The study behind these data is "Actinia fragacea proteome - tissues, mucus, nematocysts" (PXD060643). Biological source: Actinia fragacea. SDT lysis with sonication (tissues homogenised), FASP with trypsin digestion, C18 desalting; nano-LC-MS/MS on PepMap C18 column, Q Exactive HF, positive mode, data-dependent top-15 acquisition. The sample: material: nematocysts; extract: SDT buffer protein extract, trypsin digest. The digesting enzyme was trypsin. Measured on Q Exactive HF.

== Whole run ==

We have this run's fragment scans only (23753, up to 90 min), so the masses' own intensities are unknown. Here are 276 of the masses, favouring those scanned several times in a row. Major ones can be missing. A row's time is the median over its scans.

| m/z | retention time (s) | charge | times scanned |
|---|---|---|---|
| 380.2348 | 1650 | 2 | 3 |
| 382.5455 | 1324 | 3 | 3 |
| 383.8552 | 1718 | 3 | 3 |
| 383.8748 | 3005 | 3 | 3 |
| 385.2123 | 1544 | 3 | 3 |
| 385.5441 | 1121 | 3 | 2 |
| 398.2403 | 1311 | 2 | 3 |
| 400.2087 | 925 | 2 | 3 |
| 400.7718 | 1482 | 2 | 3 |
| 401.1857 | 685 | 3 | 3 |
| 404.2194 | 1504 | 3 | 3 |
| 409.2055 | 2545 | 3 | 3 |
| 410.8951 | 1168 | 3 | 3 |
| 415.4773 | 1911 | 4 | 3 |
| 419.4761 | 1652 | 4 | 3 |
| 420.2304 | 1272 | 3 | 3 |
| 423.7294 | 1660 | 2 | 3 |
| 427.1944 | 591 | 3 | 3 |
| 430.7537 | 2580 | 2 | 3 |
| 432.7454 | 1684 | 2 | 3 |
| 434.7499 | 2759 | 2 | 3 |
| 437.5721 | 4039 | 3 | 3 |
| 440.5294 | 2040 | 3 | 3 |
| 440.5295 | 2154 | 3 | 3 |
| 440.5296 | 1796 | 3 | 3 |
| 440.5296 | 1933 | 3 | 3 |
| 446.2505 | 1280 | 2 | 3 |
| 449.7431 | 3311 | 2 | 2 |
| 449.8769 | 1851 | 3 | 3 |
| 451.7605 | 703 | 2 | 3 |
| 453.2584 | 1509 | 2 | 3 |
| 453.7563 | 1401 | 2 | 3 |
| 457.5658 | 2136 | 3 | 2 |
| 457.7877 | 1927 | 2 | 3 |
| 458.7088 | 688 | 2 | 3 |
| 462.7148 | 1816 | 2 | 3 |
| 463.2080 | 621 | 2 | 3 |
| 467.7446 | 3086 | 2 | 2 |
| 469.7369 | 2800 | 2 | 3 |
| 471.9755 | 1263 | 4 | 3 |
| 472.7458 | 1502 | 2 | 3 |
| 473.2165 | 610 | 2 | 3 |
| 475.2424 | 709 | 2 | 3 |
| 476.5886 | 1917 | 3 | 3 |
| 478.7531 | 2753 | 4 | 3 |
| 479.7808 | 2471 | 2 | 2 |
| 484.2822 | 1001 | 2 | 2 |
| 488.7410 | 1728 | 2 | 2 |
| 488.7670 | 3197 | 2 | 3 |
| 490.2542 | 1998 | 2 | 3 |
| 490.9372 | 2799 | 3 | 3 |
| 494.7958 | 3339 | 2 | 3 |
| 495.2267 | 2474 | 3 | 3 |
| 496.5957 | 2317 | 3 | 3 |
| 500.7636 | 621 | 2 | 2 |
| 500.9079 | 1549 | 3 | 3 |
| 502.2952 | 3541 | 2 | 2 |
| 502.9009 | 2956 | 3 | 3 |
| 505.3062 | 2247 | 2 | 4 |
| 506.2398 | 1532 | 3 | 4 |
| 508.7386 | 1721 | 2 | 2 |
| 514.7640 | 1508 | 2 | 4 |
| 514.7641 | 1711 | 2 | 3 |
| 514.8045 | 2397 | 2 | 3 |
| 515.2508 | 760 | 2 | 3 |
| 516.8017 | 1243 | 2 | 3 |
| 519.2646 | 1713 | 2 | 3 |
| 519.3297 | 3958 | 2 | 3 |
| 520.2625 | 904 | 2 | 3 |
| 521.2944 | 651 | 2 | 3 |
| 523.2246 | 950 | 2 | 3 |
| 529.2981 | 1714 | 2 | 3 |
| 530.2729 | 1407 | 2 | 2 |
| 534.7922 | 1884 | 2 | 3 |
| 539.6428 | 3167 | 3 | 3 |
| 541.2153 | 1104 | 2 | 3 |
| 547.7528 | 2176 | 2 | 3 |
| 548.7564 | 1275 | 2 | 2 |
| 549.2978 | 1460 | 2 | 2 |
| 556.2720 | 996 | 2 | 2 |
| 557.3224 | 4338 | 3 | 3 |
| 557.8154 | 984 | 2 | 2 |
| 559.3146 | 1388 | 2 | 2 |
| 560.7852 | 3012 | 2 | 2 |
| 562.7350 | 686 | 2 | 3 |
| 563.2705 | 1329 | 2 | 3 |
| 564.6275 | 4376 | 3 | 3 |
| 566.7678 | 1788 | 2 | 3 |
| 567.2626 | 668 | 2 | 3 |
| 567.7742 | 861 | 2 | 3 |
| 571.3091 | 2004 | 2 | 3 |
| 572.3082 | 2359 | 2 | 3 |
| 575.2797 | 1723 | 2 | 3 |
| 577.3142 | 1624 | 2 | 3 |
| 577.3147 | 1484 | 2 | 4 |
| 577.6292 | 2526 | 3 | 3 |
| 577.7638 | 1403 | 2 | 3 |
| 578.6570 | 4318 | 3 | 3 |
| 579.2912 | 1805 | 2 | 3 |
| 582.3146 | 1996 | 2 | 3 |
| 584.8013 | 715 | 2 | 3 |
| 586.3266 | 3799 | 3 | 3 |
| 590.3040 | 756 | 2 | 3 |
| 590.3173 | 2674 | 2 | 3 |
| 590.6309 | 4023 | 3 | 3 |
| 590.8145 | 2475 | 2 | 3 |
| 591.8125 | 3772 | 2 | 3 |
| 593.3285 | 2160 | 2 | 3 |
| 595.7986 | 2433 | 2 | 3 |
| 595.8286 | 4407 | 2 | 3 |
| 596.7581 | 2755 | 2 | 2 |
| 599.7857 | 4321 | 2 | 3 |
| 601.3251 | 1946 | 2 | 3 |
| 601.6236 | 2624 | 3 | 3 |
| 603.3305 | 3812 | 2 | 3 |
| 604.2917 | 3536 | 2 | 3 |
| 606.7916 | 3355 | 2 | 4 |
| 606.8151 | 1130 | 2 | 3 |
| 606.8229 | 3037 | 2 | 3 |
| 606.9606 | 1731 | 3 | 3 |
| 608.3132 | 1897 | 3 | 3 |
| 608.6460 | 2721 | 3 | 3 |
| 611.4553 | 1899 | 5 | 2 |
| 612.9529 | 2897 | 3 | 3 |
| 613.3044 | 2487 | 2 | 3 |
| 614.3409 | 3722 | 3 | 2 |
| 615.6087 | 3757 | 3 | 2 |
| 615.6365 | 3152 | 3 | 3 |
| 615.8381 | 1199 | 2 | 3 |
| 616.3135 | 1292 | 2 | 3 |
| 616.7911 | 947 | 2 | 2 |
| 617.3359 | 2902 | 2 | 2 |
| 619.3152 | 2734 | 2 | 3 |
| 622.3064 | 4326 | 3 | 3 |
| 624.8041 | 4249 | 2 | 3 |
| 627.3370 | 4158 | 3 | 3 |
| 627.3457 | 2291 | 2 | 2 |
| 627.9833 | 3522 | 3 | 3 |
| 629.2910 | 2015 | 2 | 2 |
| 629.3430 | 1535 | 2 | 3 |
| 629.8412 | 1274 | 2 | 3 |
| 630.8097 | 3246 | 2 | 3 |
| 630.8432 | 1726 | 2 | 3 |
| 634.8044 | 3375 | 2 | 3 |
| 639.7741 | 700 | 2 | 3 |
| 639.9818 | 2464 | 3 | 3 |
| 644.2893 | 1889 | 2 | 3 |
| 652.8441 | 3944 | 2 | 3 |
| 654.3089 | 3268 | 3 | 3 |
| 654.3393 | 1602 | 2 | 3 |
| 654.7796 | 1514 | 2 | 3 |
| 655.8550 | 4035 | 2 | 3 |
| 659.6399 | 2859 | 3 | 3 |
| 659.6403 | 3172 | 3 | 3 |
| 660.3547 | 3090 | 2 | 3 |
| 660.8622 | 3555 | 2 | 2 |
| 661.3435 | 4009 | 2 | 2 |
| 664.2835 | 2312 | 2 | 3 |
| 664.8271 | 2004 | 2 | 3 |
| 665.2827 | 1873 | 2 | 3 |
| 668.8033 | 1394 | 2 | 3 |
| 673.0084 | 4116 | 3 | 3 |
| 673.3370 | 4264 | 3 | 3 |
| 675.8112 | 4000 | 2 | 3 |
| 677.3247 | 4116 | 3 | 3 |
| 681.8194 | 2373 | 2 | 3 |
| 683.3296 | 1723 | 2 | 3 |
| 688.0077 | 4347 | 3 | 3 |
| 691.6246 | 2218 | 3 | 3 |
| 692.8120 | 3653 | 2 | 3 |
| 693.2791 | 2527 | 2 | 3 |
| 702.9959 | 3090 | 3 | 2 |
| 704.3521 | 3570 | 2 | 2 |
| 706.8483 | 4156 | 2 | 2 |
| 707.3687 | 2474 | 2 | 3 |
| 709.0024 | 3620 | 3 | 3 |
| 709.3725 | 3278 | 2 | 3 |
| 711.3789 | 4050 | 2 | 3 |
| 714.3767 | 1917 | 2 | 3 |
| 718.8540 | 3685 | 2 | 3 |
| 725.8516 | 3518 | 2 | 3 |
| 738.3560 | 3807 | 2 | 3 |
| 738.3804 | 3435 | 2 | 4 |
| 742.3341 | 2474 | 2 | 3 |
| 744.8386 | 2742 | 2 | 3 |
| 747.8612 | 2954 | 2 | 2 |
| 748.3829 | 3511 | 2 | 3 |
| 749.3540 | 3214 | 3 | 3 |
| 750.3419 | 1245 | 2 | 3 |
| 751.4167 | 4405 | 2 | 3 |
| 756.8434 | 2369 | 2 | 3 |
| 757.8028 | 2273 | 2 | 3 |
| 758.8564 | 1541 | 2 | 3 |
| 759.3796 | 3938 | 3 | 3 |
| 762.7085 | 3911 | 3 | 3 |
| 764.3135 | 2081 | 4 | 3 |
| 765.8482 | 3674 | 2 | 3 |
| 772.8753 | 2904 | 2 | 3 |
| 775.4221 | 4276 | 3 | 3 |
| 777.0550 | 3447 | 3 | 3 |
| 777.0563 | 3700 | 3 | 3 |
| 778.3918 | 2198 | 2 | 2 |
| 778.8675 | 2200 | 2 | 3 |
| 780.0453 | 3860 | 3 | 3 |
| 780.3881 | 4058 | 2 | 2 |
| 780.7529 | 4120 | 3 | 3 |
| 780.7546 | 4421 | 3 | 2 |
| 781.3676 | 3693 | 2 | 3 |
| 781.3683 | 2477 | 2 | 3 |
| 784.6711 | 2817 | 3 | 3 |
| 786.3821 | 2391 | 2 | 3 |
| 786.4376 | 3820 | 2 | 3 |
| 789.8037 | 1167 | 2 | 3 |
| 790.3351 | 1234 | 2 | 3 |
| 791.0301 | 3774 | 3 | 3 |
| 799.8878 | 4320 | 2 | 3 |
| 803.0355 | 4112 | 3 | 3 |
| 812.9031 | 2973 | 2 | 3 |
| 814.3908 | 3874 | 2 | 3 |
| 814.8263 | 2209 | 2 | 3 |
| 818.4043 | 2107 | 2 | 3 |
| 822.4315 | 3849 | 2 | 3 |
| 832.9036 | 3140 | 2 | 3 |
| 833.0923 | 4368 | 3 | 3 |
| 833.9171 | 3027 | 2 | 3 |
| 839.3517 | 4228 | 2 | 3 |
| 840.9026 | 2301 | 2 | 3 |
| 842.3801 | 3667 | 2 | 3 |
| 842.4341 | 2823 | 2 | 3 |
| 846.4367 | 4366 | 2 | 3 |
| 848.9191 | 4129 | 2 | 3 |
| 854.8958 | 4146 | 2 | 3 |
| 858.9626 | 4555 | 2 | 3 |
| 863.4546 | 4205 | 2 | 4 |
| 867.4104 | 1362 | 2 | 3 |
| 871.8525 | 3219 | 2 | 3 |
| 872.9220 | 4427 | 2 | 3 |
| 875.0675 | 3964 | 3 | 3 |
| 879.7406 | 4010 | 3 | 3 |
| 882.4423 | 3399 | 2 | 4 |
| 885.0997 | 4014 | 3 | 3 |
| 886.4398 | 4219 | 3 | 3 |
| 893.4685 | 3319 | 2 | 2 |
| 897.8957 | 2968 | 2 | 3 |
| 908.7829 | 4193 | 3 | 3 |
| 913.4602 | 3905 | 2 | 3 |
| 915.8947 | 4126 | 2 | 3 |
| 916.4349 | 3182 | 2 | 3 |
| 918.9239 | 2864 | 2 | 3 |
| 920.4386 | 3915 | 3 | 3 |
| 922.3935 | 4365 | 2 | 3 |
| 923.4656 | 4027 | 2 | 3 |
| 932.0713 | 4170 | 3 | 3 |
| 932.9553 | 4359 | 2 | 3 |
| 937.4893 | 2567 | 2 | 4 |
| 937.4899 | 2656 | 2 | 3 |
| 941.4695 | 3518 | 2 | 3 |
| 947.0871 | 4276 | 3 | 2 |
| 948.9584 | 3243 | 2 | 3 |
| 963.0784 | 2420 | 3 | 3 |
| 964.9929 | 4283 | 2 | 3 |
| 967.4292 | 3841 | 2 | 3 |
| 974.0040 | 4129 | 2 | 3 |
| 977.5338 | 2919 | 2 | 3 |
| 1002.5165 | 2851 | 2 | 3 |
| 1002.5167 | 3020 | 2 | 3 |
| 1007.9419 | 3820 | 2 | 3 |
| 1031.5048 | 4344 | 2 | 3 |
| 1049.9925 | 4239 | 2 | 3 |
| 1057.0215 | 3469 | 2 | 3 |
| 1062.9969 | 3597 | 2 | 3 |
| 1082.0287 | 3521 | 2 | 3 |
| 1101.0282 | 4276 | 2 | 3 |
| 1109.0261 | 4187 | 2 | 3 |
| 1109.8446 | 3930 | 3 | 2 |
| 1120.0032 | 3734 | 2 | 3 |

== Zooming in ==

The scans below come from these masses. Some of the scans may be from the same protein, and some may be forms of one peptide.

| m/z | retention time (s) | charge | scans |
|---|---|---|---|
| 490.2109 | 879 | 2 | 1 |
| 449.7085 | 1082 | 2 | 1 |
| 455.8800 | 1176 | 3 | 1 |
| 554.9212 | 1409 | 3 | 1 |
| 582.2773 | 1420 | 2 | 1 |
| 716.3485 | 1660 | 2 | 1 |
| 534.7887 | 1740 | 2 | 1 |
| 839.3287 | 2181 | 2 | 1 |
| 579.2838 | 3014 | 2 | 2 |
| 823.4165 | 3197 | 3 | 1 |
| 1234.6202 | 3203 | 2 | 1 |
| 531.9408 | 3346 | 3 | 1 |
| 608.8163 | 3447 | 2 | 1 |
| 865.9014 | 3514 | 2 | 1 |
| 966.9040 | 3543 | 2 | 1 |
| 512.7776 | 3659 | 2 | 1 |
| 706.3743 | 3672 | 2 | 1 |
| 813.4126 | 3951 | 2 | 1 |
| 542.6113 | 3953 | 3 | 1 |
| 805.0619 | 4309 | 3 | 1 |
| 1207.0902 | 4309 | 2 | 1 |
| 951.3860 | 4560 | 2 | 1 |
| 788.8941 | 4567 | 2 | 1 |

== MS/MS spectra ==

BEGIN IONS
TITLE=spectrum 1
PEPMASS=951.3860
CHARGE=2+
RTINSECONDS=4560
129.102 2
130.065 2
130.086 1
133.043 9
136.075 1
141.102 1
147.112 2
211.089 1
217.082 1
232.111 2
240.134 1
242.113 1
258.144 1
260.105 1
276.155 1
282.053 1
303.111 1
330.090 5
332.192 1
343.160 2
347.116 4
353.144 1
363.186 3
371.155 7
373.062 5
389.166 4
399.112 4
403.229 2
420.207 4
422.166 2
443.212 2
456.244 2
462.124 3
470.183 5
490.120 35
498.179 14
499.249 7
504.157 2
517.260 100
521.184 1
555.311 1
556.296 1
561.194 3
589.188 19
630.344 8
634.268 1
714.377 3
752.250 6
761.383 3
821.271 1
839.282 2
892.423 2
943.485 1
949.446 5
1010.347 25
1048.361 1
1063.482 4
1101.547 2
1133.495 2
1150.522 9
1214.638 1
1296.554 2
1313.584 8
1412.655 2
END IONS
Labelled peaks: none made
Assignment: no peptide assigned

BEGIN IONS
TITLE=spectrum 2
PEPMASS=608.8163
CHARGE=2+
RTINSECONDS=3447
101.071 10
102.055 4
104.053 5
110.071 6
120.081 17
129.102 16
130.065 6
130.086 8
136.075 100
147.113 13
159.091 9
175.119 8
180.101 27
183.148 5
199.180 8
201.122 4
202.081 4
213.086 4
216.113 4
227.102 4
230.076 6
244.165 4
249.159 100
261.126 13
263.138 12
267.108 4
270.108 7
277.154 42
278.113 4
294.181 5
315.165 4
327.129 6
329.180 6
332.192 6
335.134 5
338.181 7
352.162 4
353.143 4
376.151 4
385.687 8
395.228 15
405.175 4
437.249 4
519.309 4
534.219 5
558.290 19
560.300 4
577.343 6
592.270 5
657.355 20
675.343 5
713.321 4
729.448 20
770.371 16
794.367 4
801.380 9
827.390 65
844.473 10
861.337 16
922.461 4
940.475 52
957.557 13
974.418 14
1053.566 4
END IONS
Labelled peaks:
ion	m/z
Imm-F	120.081
y1-H2O	129.102
y1-NH3	130.086
Imm-Y	136.075
y1	147.113
int. PD	213.086
a2	249.159
int. GPD	270.108
b2	277.154
y2	294.181
int. PDY	376.151
y6++	385.687
y3	395.228
y4	558.290
y6	770.371
y7	827.390
y8-H2O	922.461
y8	940.475
y9	1053.566
Assignment: YLIGPDYTFK (confidence 99%)
From: Uncharacterized protein LOC116288824 (LOC116288824, A0A6P8HG19, Actinia tenebrosa)
Probable second peptide in the scan: LM[Oxidation]IDPITGLTK/2 at m/z 609.34, with b2 261.126, y5 519.309, y7 729.448, y8 844.473, y9 957.557

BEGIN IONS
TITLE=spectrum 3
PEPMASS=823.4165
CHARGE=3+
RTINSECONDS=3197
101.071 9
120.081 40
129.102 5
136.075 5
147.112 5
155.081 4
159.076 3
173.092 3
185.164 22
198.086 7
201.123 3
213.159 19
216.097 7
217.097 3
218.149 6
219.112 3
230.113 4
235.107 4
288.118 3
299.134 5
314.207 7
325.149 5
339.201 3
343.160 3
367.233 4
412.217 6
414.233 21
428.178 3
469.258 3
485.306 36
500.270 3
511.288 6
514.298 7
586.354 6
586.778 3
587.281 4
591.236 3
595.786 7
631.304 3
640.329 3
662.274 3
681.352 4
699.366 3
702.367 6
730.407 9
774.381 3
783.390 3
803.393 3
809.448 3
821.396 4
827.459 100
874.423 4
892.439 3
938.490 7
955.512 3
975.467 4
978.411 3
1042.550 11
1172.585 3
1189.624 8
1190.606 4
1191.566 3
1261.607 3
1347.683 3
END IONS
Labelled peaks:
ion	m/z
Imm-Q	101.071
Imm-F	120.081
y1-H2O	129.102
Imm-Y	136.075
y1	147.112
int. PG	155.081
int. GT	159.076
int. TA	173.092
a2	185.164
int. QS-H2O	198.086
y2-NH3	201.123
b2	213.159
int. QS	216.097
y2	218.149
int. AF	219.112
int. TQ	230.113
int. YA	235.107
int. TAD	288.118
b3	314.207
int. PGLA	339.201
int. PGST	343.160
b4-H2O	367.233
y9++	414.233
y10-H2O++	469.258
y5	485.306
b5	500.270
y6	586.354
b7-H2O	640.329
y8	730.407
b8-H2O	803.393
y9-H2O	809.448
b8	821.396
y9	827.459
b9-H2O	874.423
b9	892.439
y10-NH3	938.490
y10	955.512
b10-H2O	975.467
y11	1042.550
y12-NH3	1172.585
y12	1189.624
b13-H2O	1261.607
y14	1347.683
Assignment: LVTADGTYATQSAFSQPGSTPGLAK (confidence 99%)
From: Coatomer subunit beta (LOC116298079, A0A6P8IBR2, Actinia tenebrosa)

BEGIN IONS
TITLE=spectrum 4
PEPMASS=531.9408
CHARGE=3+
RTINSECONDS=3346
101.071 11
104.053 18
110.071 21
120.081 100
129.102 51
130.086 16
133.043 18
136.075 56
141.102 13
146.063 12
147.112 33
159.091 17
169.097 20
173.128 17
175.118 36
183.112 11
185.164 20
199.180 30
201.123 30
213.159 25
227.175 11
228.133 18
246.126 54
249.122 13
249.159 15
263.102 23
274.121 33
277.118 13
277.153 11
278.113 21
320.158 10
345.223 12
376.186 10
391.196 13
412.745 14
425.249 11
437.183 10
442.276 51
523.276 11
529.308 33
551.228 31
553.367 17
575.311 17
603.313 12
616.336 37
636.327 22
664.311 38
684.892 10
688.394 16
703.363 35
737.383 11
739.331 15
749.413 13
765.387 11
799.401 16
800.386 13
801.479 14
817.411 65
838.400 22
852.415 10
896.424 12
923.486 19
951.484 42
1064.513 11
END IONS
Labelled peaks:
ion	m/z
a1	133.043
Imm-Y	136.075
y1	175.118
a2	246.126
b2	274.121
y3	345.223
int. IYN	391.196
y4-NH3	425.249
b3	437.183
y4	442.276
y5	529.308
b4	551.228
y6	616.336
b5	664.311
y7	703.363
y8-H2O	799.401
y8-NH3	800.386
y8	817.411
Assignment: C[Carbamidomethyl]IYNLLNSSSPAVR (confidence 99%)
From: Coatomer subunit beta (LOC116298079, A0A6P8IBR2, Actinia tenebrosa)

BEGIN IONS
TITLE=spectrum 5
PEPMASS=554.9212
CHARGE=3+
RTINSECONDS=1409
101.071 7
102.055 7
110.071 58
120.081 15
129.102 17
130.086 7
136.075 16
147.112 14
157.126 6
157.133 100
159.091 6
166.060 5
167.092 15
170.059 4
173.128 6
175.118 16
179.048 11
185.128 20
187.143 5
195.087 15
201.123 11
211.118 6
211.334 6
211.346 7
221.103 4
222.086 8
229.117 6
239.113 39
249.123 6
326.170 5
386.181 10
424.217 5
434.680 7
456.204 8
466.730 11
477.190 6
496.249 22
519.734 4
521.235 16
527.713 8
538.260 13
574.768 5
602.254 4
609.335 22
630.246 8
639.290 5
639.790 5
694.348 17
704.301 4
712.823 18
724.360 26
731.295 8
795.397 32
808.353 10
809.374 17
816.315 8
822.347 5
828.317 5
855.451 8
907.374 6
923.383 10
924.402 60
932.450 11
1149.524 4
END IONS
Labelled peaks:
ion	m/z
Imm-E	102.055
Imm-H	110.071
Imm-F	120.081
Imm-Y	136.075
y1	175.118
int. DI-CO	201.123
a2	211.118
b2-H2O	221.103
int. DI	229.117
b2	239.113
b3	386.181
b7++	434.680
y8++	466.730
y4	496.249
y13+++	521.235
b9++	527.713
y10++	574.768
b5	602.254
y5	609.335
y11++	639.290
y11++ isotope	639.790
y12++	712.823
y6	724.360
b6	731.295
y7	795.397
y8	932.450
Assignment: THFESEHADIGTYR (confidence 99%)
From: Coatomer subunit beta (LOC116298079, A0A6P8IBR2, Actinia tenebrosa)

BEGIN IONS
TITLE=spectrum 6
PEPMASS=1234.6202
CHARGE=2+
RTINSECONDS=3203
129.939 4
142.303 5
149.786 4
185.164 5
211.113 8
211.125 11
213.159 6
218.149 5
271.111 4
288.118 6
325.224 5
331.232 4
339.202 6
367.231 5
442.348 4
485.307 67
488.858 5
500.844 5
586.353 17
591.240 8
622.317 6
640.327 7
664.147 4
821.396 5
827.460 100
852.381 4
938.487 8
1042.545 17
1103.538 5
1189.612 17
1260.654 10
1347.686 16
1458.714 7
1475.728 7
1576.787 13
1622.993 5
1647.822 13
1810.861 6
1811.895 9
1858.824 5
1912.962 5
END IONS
The same neutral mass as scan 3, at another charge and at about the same time. The peaks in common include that scan's b8, y2, y5, y6, y9, y11, y12 and y14.
Labelled peaks:
ion	m/z
a2	185.164
b2	213.159
y2	218.149
int. TAD	288.118
y3	331.232
int. PGLA	339.202
b4-H2O	367.231
y5	485.307
y6	586.353
y13-NH3++	622.317
b7-H2O	640.327
b8	821.396
y9	827.460
y10-NH3	938.487
y11	1042.545
b11-H2O	1103.538
y12	1189.612
y13	1260.654
y14	1347.686
y15-NH3	1458.714
y15	1475.728
y16	1576.787
y17	1647.822
y18	1810.861
Assignment: LVTADGTYATQSAFSQPGSTPGLAK (confidence 99%)
From: Coatomer subunit beta (LOC116298079, A0A6P8IBR2, Actinia tenebrosa)

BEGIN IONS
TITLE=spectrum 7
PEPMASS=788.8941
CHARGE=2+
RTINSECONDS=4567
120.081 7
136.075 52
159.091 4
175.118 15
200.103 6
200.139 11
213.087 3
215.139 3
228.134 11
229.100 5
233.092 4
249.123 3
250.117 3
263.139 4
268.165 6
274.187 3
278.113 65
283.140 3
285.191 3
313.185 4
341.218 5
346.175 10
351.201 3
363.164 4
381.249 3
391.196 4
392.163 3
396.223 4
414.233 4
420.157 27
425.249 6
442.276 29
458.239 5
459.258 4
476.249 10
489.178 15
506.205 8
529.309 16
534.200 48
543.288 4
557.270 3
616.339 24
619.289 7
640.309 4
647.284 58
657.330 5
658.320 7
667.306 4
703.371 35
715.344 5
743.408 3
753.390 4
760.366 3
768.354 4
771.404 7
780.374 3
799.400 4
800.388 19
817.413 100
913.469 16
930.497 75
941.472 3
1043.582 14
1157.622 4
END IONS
Relative to scan 4, this peptide measures about 17.03 Da lighter. Shared peaks include scan 4's y1, y4, y5, y6, y7 and y8. Moved by the same mass: scan 4's b3 to 420.157, b4 to 534.200, b5 to 647.284.
Labelled peaks:
ion	m/z
Imm-Y	136.075
y1	175.118
int. NL-CO	200.139
int. NL	228.134
a2	229.100
int. YN-CO	250.117
int. PAV	268.165
y2	274.187
int. YN	278.113
int. NLL	341.218
int. IYN	391.196
a3	392.163
b3	420.157
y4-NH3	425.249
y4	442.276
a4	506.205
y5	529.309
b4	534.200
y6	616.339
a5	619.289
b5	647.284
y7	703.371
b6	760.366
precursor-NH3++	780.374
y8-H2O	799.400
y8-NH3	800.388
y8	817.413
y9-NH3	913.469
y9	930.497
y10	1043.582
y11	1157.622
Assignment: C[Pyro-carbamidomethyl]IYNLLNSSSPAVR (confidence 70%)
From: Coatomer subunit beta (LOC116298079, A0A6P8IBR2, Actinia tenebrosa), if the peptide is right

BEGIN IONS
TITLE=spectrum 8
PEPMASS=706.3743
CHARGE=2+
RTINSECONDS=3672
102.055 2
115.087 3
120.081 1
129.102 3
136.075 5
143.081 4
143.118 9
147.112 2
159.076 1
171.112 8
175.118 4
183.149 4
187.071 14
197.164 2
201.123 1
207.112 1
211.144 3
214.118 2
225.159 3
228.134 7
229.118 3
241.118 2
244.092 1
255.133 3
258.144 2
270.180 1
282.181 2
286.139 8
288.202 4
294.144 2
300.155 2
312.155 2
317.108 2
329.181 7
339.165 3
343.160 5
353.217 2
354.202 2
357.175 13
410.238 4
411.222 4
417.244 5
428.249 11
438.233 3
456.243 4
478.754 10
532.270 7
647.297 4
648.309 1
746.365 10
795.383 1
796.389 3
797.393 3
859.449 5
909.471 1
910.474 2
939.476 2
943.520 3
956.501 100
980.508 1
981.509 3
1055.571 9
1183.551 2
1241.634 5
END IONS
Labelled peaks:
ion	m/z
Imm-E	102.055
a2	143.118
int. GE-CO	159.076
b2	171.112
y1	175.118
int. PI-CO	183.149
int. GE	187.071
int. EV-CO	201.123
int. PI	211.144
b3	228.134
int. EV	229.118
int. GEV	286.139
y2	288.202
int. LGE	300.155
a4	329.181
b4-H2O	339.165
b4	357.175
y3	417.244
a5	428.249
b5-H2O	438.233
b5	456.243
y8++	478.754
y4	532.270
y5	647.297
y6	746.365
y7	859.449
y8-NH3	939.476
y8	956.501
y9	1055.571
y11	1241.634
Assignment: GLGEVPIVDDELR (confidence 99%)
From: Coatomer subunit beta (LOC116298079, A0A6P8IBR2, Actinia tenebrosa)

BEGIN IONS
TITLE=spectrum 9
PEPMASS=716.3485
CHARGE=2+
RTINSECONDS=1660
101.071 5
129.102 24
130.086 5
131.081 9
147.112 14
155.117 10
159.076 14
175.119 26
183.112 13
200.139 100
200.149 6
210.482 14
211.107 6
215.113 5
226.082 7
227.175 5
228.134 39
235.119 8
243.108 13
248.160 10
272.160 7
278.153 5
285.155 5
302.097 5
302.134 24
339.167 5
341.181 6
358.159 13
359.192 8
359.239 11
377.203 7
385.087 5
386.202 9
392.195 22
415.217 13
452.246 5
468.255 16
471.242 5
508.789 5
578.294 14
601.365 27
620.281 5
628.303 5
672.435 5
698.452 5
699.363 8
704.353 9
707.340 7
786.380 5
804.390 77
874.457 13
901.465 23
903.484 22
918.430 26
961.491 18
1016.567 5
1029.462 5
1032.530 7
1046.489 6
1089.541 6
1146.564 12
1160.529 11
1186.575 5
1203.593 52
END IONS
Labelled peaks:
ion	m/z
Imm-Q	101.071
y1-H2O	129.102
y1-NH3	130.086
a2	131.081
y1	147.112
b2	159.076
b3	272.160
y2	278.153
b4	386.202
y3	392.195
y5	578.294
b6	628.303
y6	707.340
y7-H2O	786.380
y7	804.390
y8	918.430
y9-NH3	1029.462
y9	1046.489
y10	1160.529
Assignment: SALNQNPESVNMK (confidence 99%)
From: Phosphatidylinositol 3-kinase regulatory subunit alpha-like (LOC116307342, A0A6P8J8X6, Actinia tenebrosa)

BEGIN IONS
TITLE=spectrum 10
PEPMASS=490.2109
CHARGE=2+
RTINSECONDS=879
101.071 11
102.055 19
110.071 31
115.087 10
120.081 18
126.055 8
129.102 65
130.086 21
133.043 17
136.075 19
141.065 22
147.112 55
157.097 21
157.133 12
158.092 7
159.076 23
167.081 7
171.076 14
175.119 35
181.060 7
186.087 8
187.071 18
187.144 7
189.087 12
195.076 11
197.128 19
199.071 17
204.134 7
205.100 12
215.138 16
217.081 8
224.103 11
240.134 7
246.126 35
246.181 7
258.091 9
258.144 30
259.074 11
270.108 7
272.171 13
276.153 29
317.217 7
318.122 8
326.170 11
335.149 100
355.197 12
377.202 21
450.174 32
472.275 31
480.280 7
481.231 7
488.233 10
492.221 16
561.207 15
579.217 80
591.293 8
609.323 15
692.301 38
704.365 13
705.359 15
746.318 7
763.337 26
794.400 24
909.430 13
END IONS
Labelled peaks:
ion	m/z
a1	102.055
Imm-C(cam)	133.043
y1-NH3	158.092
y1	175.119
a2	189.087
b2-H2O	199.071
b2	217.081
b3-H2O	270.108
y2-NH3	318.122
y2	335.149
y3	450.174
y4-H2O	561.207
y4	579.217
y5	692.301
y6-NH3	746.318
y6	763.337
Assignment: ESALEDC[Carbamidomethyl]R (confidence 99%)
From: Deleted in malignant brain tumors 1 protein-like (LOC116299620, A0A6P8IDD0, Actinia tenebrosa)

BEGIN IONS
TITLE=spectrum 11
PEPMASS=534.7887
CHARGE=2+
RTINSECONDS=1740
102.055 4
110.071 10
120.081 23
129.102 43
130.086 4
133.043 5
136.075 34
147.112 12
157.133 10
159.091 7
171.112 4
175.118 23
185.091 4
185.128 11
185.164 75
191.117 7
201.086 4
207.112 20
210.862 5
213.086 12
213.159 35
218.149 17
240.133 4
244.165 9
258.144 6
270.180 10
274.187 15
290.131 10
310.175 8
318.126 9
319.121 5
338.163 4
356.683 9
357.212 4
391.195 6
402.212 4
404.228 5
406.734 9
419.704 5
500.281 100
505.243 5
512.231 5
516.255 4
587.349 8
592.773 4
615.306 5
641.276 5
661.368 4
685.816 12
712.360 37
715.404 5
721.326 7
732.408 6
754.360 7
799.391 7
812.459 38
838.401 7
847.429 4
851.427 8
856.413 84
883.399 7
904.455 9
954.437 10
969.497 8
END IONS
Labelled peaks:
ion	m/z
Imm-E	102.055
int. LG	171.112
y1	175.118
int. SP	185.091
a2	185.164
int. PD	213.086
b2	213.159
int. LGS-H2O	240.133
int. LGS	258.144
b3	270.180
y2	274.187
y6++	356.683
b4	357.212
y7-H2O++	391.195
y8-H2O++	419.704
y4	500.281
y5	615.306
y6	712.360
y7	799.391
y8-H2O	838.401
y8	856.413
y9	969.497
Assignment: VLGSPDPEVR (confidence 99%)
From: Coatomer subunit beta (LOC116298079, A0A6P8IBR2, Actinia tenebrosa)

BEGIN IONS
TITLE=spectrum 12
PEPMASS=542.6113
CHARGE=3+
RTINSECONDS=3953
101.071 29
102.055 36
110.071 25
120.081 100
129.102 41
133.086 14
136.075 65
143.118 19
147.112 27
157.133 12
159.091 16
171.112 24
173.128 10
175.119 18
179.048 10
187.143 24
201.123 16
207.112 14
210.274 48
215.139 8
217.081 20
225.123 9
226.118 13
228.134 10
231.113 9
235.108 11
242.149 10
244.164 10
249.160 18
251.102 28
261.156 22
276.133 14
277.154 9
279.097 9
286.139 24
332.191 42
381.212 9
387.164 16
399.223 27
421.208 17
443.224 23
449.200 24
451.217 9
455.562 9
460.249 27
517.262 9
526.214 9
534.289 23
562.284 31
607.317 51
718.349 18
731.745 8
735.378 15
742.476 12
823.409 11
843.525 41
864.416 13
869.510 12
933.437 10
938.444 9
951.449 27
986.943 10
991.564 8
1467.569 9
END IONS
Labelled peaks:
ion	m/z
Imm-Q	101.071
Imm-E	102.055
Imm-F	120.081
y1-H2O	129.102
Imm-Y	136.075
a2	143.118
y1	147.112
b2	171.112
int. LS-CO	173.128
int. LS	201.123
int. SE	217.081
int. YL-CO	249.160
int. DY-CO	251.102
y2	261.156
int. QF	276.133
int. YL	277.154
int. DY	279.097
int. GLD	286.139
y3	332.191
b4-H2O	381.212
b4	399.223
y4-NH3	443.224
int. GLDY	449.200
y4	460.249
a5	534.289
b5	562.284
y5	607.317
y6-NH3	718.349
y6	735.378
y7	864.416
y8-H2O	933.437
y8	951.449
Assignment: IGLDYLSEQFQANK (confidence 99%)
From: Uncharacterized protein LOC116288165 isoform X2 (LOC116288165, A0A6P8H5N4, Actinia tenebrosa)

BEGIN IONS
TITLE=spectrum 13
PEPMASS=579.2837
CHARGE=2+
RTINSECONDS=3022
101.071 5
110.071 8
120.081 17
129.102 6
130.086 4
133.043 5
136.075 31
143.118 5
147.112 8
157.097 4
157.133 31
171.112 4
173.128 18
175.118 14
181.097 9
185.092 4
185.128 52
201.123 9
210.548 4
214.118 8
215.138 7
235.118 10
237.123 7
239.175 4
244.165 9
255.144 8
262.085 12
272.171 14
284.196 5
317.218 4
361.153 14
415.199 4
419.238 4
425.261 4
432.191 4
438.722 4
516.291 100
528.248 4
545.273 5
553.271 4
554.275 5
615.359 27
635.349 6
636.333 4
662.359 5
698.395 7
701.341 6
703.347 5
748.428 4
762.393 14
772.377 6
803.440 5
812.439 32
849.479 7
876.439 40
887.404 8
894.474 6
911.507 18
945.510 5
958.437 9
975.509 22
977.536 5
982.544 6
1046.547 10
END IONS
Labelled peaks: none made
Assignment: unidentified

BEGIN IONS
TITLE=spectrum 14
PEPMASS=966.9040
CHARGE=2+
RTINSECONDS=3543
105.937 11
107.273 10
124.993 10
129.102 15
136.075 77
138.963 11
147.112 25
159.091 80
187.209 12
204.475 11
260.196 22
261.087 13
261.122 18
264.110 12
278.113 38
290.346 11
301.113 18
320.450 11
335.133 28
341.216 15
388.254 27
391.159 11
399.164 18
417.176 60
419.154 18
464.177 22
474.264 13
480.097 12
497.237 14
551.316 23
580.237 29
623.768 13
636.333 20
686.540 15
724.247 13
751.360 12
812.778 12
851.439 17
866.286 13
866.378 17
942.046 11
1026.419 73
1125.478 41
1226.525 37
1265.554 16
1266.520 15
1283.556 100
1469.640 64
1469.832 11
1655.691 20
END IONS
Labelled peaks:
ion	m/z
y1-H2O	129.102
Imm-Y	136.075
y1	147.112
Imm-W	159.091
y2	260.196
b2-NH3	261.087
b2	278.113
int. NGE	301.113
b3	335.133
b4	464.177
y5	636.333
y6	751.360
y7	866.378
y8	1026.419
y9	1125.478
y10	1226.525
y11-H2O	1265.554
y11-NH3	1266.520
y11	1283.556
y12	1469.640
y14	1655.691
Assignment: YNGEWGTVC[Carbamidomethyl]DDNFDIK (confidence 99%)
From: Deleted in malignant brain tumors 1 protein-like (LOC116299620, A0A6P8IDD0, Actinia tenebrosa)

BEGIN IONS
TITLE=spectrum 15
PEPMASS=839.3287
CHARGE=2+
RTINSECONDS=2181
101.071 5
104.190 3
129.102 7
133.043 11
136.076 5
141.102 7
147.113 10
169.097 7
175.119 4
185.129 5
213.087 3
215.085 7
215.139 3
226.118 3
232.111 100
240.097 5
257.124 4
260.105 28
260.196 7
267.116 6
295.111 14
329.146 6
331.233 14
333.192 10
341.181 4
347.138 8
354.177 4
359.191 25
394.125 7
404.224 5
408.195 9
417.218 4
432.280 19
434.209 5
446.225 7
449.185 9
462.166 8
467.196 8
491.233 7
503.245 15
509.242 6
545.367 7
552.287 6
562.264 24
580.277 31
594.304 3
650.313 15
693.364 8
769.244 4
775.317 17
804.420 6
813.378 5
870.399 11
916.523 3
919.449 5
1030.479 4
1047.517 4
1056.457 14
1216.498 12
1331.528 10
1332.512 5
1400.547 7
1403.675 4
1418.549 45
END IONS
Labelled peaks:
ion	m/z
y1-H2O	129.102
a1	133.043
Imm-Y	136.076
y1	147.113
int. PD	213.087
a2	232.111
b2	260.105
y3-H2O	341.181
b3	347.138
y3	359.191
y4	446.225
b4	462.166
y5	503.245
y6	650.313
y7	813.378
y8	870.399
y10	1056.457
y11	1216.498
y12	1331.528
y13-H2O	1400.547
y13	1418.549
Assignment: C[Carbamidomethyl]VSDC[Carbamidomethyl]GEGYFGSPDK (confidence 99%)
From: Deleted in malignant brain tumors 1 protein-like (LOC116299620, A0A6P8IDD0, Actinia tenebrosa)

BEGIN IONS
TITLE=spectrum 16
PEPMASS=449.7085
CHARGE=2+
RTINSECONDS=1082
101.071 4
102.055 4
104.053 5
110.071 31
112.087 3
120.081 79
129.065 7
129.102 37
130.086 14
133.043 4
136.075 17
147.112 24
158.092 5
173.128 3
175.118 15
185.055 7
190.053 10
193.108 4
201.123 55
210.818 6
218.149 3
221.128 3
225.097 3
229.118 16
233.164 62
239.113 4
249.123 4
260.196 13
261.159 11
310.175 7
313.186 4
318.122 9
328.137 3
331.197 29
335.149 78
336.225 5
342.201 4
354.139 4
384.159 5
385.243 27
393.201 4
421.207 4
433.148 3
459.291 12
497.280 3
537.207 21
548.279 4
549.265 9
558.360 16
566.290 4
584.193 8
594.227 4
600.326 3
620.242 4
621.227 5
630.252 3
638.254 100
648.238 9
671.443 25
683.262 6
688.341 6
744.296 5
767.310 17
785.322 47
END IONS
Labelled peaks:
ion	m/z
Imm-R-NH3	112.087
Imm-F	120.081
Imm-C(cam)	133.043
y1-NH3	158.092
y1	175.118
int. FT-CO	221.128
a2	233.164
int. FT	249.123
b2	261.159
y2-NH3	318.122
y2	335.149
y6-H2O++	384.159
y3-NH3	433.148
y4	537.207
y5-H2O	620.242
y5-NH3	621.227
y5	638.254
y6-H2O	767.310
y6	785.322
Assignment: IFTSDC[Carbamidomethyl]R (confidence 90%)
From: Coatomer subunit beta (LOC116298079, A0A6P8IBR2, Actinia tenebrosa)

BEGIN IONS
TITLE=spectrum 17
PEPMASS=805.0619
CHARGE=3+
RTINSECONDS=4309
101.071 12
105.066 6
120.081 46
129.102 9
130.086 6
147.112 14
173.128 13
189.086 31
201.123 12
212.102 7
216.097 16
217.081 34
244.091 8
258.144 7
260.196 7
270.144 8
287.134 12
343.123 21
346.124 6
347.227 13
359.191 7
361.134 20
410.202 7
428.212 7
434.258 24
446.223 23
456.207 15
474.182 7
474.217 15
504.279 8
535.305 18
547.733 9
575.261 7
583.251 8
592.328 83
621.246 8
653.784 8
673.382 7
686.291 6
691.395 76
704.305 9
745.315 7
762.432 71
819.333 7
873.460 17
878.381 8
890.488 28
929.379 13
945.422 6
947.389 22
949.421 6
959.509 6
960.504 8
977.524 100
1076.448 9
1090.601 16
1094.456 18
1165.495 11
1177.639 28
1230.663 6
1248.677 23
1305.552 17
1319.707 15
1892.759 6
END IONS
Labelled peaks:
ion	m/z
Imm-Q	101.071
Imm-F	120.081
y1-H2O	129.102
y1-NH3	130.086
y1	147.112
int. SL-CO	173.128
a2	189.086
int. SL	201.123
int. SQ	216.097
b2	217.081
int. DQ	244.091
int. SGI	258.144
y2	260.196
int. SQA	287.134
b4-H2O	343.123
int. TED	346.124
y3	347.227
int. SGIT	359.191
b4	361.134
y4	434.258
a5	446.223
b5-H2O	456.207
int. TEDQ	474.182
b5	474.217
y5	535.305
b6	575.261
y6	592.328
y7-H2O	673.382
b7-H2O	686.291
y7	691.395
b7	704.305
y8	762.432
b8	819.333
y9-NH3	873.460
y9	890.488
b9-H2O	929.379
b9	947.389
y10-H2O	959.509
y10-NH3	960.504
y10	977.524
b10-H2O	1076.448
y11	1090.601
b10	1094.456
b11	1165.495
y12	1177.639
y13-H2O	1230.663
y13	1248.677
b13-H2O	1305.552
y14	1319.707
Assignment: SESGITEDQFAASLSQAVGTSSLK (confidence 99%)
From: Coatomer subunit beta (LOC116298079, A0A6P8IBR2, Actinia tenebrosa)

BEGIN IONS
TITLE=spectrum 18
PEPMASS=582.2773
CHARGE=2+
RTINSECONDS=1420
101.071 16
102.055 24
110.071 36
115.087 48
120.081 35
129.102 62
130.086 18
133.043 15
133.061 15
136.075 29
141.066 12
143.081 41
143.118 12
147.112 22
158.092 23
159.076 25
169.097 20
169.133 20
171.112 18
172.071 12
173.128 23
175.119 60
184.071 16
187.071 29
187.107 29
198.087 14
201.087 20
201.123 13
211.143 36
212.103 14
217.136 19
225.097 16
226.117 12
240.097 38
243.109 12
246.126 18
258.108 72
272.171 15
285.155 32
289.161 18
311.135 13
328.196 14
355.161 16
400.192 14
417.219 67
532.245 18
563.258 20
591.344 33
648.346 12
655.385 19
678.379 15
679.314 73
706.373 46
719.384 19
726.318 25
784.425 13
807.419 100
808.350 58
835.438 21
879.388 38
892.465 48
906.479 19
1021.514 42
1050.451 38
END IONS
Labelled peaks:
ion	m/z
Imm-Q	101.071
Imm-E	102.055
Imm-F	120.081
a2	143.118
y1-NH3	158.092
b2	171.112
y1	175.119
int. GNA	243.109
b3	285.155
y3	289.161
y4-NH3	400.192
y4	417.219
y5	532.245
y6	679.314
y7	808.350
y8	879.388
y10	1050.451
Assignment: LGNAEFDQGGR (confidence 99%)
From: Synembryn-A-like (LOC116297492, A0A6P8I1D7, Actinia tenebrosa)

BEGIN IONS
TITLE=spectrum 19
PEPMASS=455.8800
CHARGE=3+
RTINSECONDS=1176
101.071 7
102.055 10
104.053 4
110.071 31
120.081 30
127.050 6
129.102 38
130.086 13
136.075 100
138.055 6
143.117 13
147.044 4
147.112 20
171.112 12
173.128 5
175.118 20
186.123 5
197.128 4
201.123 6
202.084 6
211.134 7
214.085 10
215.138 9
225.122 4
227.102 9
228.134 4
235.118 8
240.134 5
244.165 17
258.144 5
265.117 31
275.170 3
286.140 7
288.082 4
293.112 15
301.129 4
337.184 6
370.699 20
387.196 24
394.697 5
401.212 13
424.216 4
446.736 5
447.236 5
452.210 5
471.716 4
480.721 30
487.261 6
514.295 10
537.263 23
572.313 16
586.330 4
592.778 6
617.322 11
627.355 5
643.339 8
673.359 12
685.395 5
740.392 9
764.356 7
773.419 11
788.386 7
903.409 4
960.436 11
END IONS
Labelled peaks:
ion	m/z
Imm-E	102.055
Imm-Y	136.075
int. LG-CO	143.117
int. LG	171.112
y1	175.118
int. GK	186.123
a2	265.117
int. LGD	286.140
int. GDD	288.082
b2	293.112
y6++	337.184
y3	387.196
y7++	394.697
y8++	452.210
y9-H2O++	471.716
y9++	480.721
y10++	537.263
y5	572.313
y11-H2O++	592.778
y6	673.359
y7	788.386
y8	903.409
y9	960.436
Assignment: YELGDDTGKPDR (confidence 99%)
From: Deleted in malignant brain tumors 1 protein-like (LOC116299620, A0A6P8IDD0, Actinia tenebrosa)

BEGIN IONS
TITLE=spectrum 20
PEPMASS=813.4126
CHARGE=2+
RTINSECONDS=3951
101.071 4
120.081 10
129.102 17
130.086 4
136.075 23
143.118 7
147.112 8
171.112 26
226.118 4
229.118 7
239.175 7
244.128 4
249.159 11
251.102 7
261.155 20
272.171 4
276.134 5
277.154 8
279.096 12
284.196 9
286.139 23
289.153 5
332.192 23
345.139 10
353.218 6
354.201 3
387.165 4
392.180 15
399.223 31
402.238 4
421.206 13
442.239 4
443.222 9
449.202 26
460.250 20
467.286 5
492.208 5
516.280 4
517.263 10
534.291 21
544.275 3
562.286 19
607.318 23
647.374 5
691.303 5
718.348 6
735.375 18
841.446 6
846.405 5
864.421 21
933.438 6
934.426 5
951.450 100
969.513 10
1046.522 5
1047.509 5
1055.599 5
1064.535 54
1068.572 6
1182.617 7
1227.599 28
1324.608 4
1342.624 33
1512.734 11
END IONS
Same neutral mass as scan 12, at another charge and at about the same time. Recurring here: scan 12's y1, y2, y3, y4, y5, y6, y7 and y8.
Labelled peaks:
ion	m/z
Imm-Q	101.071
Imm-F	120.081
y1-H2O	129.102
y1-NH3	130.086
Imm-Y	136.075
a2	143.118
y1	147.112
b2	171.112
int. LD	229.118
y2-NH3	244.128
int. YL-CO	249.159
int. DY-CO	251.102
y2	261.155
int. QF	276.134
int. YL	277.154
int. DY	279.096
b3	284.196
int. GLD	286.139
y3	332.192
int. SEQ	345.139
int. LDY	392.180
b4	399.223
y4-H2O	442.239
y4-NH3	443.222
int. GLDY	449.202
y4	460.250
int. SEQF	492.208
a5	534.291
b5-H2O	544.275
b5	562.286
y5	607.318
y6-NH3	718.348
y6	735.375
y7-H2O	846.405
y7	864.421
y8-H2O	933.438
y8-NH3	934.426
y8	951.450
y9-H2O	1046.522
y9-NH3	1047.509
y9	1064.535
y10	1227.599
y11-H2O	1324.608
y11	1342.624
y13	1512.734
Assignment: IGLDYLSEQFQANK (confidence 99%)
From: Uncharacterized protein LOC116288165 isoform X2 (LOC116288165, A0A6P8H5N4, Actinia tenebrosa)

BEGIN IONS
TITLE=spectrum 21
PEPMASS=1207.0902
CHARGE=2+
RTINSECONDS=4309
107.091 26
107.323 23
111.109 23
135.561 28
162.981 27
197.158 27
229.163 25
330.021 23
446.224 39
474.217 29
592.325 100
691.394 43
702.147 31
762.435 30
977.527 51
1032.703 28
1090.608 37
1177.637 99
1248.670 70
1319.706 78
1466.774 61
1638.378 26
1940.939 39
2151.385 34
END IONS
The same neutral mass as scan 17, at another charge and at about the same time. The peaks in common include scan 17's y6, y7, y8, y10, y11, y12, y13 and y14.
Labelled peaks:
ion	m/z
a5	446.224
b5	474.217
y6	592.325
y7	691.394
y8	762.435
y10	977.527
y11	1090.608
y12	1177.637
y13	1248.670
y14	1319.706
y15	1466.774
Assignment: SESGITEDQFAASLSQAVGTSSLK (confidence 90%)
From: Coatomer subunit beta (LOC116298079, A0A6P8IBR2, Actinia tenebrosa)

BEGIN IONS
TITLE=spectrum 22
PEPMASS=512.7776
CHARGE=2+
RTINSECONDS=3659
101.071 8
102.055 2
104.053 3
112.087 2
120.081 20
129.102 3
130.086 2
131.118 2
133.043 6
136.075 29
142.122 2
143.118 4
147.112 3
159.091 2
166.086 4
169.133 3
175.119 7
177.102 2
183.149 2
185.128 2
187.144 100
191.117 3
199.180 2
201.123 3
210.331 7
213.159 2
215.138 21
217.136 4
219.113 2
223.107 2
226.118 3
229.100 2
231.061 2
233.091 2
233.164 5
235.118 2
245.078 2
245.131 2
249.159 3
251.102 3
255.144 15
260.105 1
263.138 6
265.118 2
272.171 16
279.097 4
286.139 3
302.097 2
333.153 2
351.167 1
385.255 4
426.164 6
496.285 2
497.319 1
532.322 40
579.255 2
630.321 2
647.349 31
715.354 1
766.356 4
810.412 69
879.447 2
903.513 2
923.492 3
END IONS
Labelled peaks:
ion	m/z
Imm-R-NH3	112.087
Imm-F	120.081
Imm-Y	136.075
y1	175.119
a2	187.144
b2	215.138
int. YD-CO	251.102
y2-NH3	255.144
y2	272.171
int. YD	279.097
y3	385.255
int. YDF	426.164
y4	532.322
y5-NH3	630.321
y5	647.349
y6	810.412
y7	923.492
Assignment: TLYDFIPR (confidence 99%)
From: Phosphatidylinositol 3-kinase regulatory subunit alpha-like (LOC116307342, A0A6P8J8X6, Actinia tenebrosa)

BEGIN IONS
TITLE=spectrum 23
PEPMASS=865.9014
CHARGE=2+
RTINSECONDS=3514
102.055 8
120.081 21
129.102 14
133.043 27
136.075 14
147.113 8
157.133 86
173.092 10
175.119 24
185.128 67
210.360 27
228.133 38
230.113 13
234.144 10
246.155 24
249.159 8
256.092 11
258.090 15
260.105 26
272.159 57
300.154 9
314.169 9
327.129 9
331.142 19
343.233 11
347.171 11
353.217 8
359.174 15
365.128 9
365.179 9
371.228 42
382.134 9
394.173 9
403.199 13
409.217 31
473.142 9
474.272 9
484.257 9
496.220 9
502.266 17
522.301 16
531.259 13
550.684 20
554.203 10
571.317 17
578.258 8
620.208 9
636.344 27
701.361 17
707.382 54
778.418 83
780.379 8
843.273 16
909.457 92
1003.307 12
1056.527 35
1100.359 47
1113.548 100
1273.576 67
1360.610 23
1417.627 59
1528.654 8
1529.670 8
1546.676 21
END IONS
Labelled peaks:
ion	m/z
Imm-E	102.055
Imm-F	120.081
Imm-C(cam)	133.043
Imm-Y	136.075
a2	157.133
y1	175.119
b2	185.128
int. NL	228.133
y2	246.155
int. LEG	300.154
b3	314.169
int. C[Carbamidomethyl]GF	365.128
y3	409.217
y4	522.301
y5	636.344
y6	707.382
y7	778.418
y8	909.457
y9	1056.527
y10	1113.548
y11	1273.576
y12	1360.610
y13	1417.627
y14-H2O	1528.654
y14-H2O isotope	1529.670
y14	1546.676
Assignment: ALEGSC[Carbamidomethyl]GFMAANLYAR (confidence 99%)
From: Coatomer subunit beta (LOC116298079, A0A6P8IBR2, Actinia tenebrosa)

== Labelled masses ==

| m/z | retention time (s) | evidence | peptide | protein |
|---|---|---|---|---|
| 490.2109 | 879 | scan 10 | ESALEDC[Carbamidomethyl]R | Deleted in malignant brain tumors 1 protein-like (A0A6P8IDD0) |
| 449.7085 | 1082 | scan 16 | IFTSDC[Carbamidomethyl]R | Coatomer subunit beta (A0A6P8IBR2) |
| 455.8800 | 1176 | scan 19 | YELGDDTGKPDR | Deleted in malignant brain tumors 1 protein-like (A0A6P8IDD0) |
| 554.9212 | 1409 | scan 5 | THFESEHADIGTYR | Coatomer subunit beta (A0A6P8IBR2) |
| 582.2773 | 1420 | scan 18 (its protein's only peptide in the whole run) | LGNAEFDQGGR | Synembryn-A-like (A0A6P8I1D7) (rests on one peptide) |
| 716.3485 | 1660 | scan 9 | SALNQNPESVNMK | Phosphatidylinositol 3-kinase regulatory subunit alpha-like (A0A6P8J8X6) |
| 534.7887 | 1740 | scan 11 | VLGSPDPEVR | Coatomer subunit beta (A0A6P8IBR2) |
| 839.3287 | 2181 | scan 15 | C[Carbamidomethyl]VSDC[Carbamidomethyl]GEGYFGSPDK | Deleted in malignant brain tumors 1 protein-like (A0A6P8IDD0) |
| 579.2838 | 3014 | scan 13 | not assigned | - |
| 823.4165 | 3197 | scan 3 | LVTADGTYATQSAFSQPGSTPGLAK | Coatomer subunit beta (A0A6P8IBR2) |
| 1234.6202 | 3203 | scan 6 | LVTADGTYATQSAFSQPGSTPGLAK | Coatomer subunit beta (A0A6P8IBR2) |
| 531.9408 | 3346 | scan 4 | C[Carbamidomethyl]IYNLLNSSSPAVR | Coatomer subunit beta (A0A6P8IBR2) |
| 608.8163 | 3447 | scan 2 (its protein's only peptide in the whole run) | YLIGPDYTFK | Uncharacterized protein LOC116288824 (A0A6P8HG19) (rests on one peptide) |
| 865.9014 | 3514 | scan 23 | ALEGSC[Carbamidomethyl]GFMAANLYAR | Coatomer subunit beta (A0A6P8IBR2) |
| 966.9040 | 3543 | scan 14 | YNGEWGTVC[Carbamidomethyl]DDNFDIK | Deleted in malignant brain tumors 1 protein-like (A0A6P8IDD0) |
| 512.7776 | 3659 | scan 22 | TLYDFIPR | Phosphatidylinositol 3-kinase regulatory subunit alpha-like (A0A6P8J8X6) |
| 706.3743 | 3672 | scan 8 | GLGEVPIVDDELR | Coatomer subunit beta (A0A6P8IBR2) |
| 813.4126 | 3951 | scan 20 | IGLDYLSEQFQANK | Uncharacterized protein LOC116288165 isoform X2 (A0A6P8H5N4) |
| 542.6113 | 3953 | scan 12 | IGLDYLSEQFQANK | Uncharacterized protein LOC116288165 isoform X2 (A0A6P8H5N4) |
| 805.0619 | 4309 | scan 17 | SESGITEDQFAASLSQAVGTSSLK | Coatomer subunit beta (A0A6P8IBR2) |
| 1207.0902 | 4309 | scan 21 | SESGITEDQFAASLSQAVGTSSLK | Coatomer subunit beta (A0A6P8IBR2) |
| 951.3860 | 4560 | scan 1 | not assigned | - |
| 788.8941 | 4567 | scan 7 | C[Pyro-carbamidomethyl]IYNLLNSSSPAVR (uncertain) | Coatomer subunit beta (A0A6P8IBR2), if the peptide is right |

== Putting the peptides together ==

- Scans 3, 4, 5, 6, 8, 11, 16, 17, 21 and 23: 8 peptides of Coatomer subunit beta (LOC116298079, A0A6P8IBR2, Actinia tenebrosa). These scans cover residues 249-262, 329-338, 368-381, 483-495, 518-542, 639-645, 689-712 and 892-907 of its 959 residues. Scan 7 may belong here too.
- Scans 9 and 22: 2 peptides of Phosphatidylinositol 3-kinase regulatory subunit alpha-like (LOC116307342, A0A6P8J8X6, Actinia tenebrosa). These scans cover residues 10-17 and 374-386 of its 932 residues.
- Scans 10, 14, 15 and 19: 4 peptides of Deleted in malignant brain tumors 1 protein-like (LOC116299620, A0A6P8IDD0, Actinia tenebrosa). These scans cover residues 290-304, 726-733, 1112-1127 and 1918-1929 of its 1963 residues.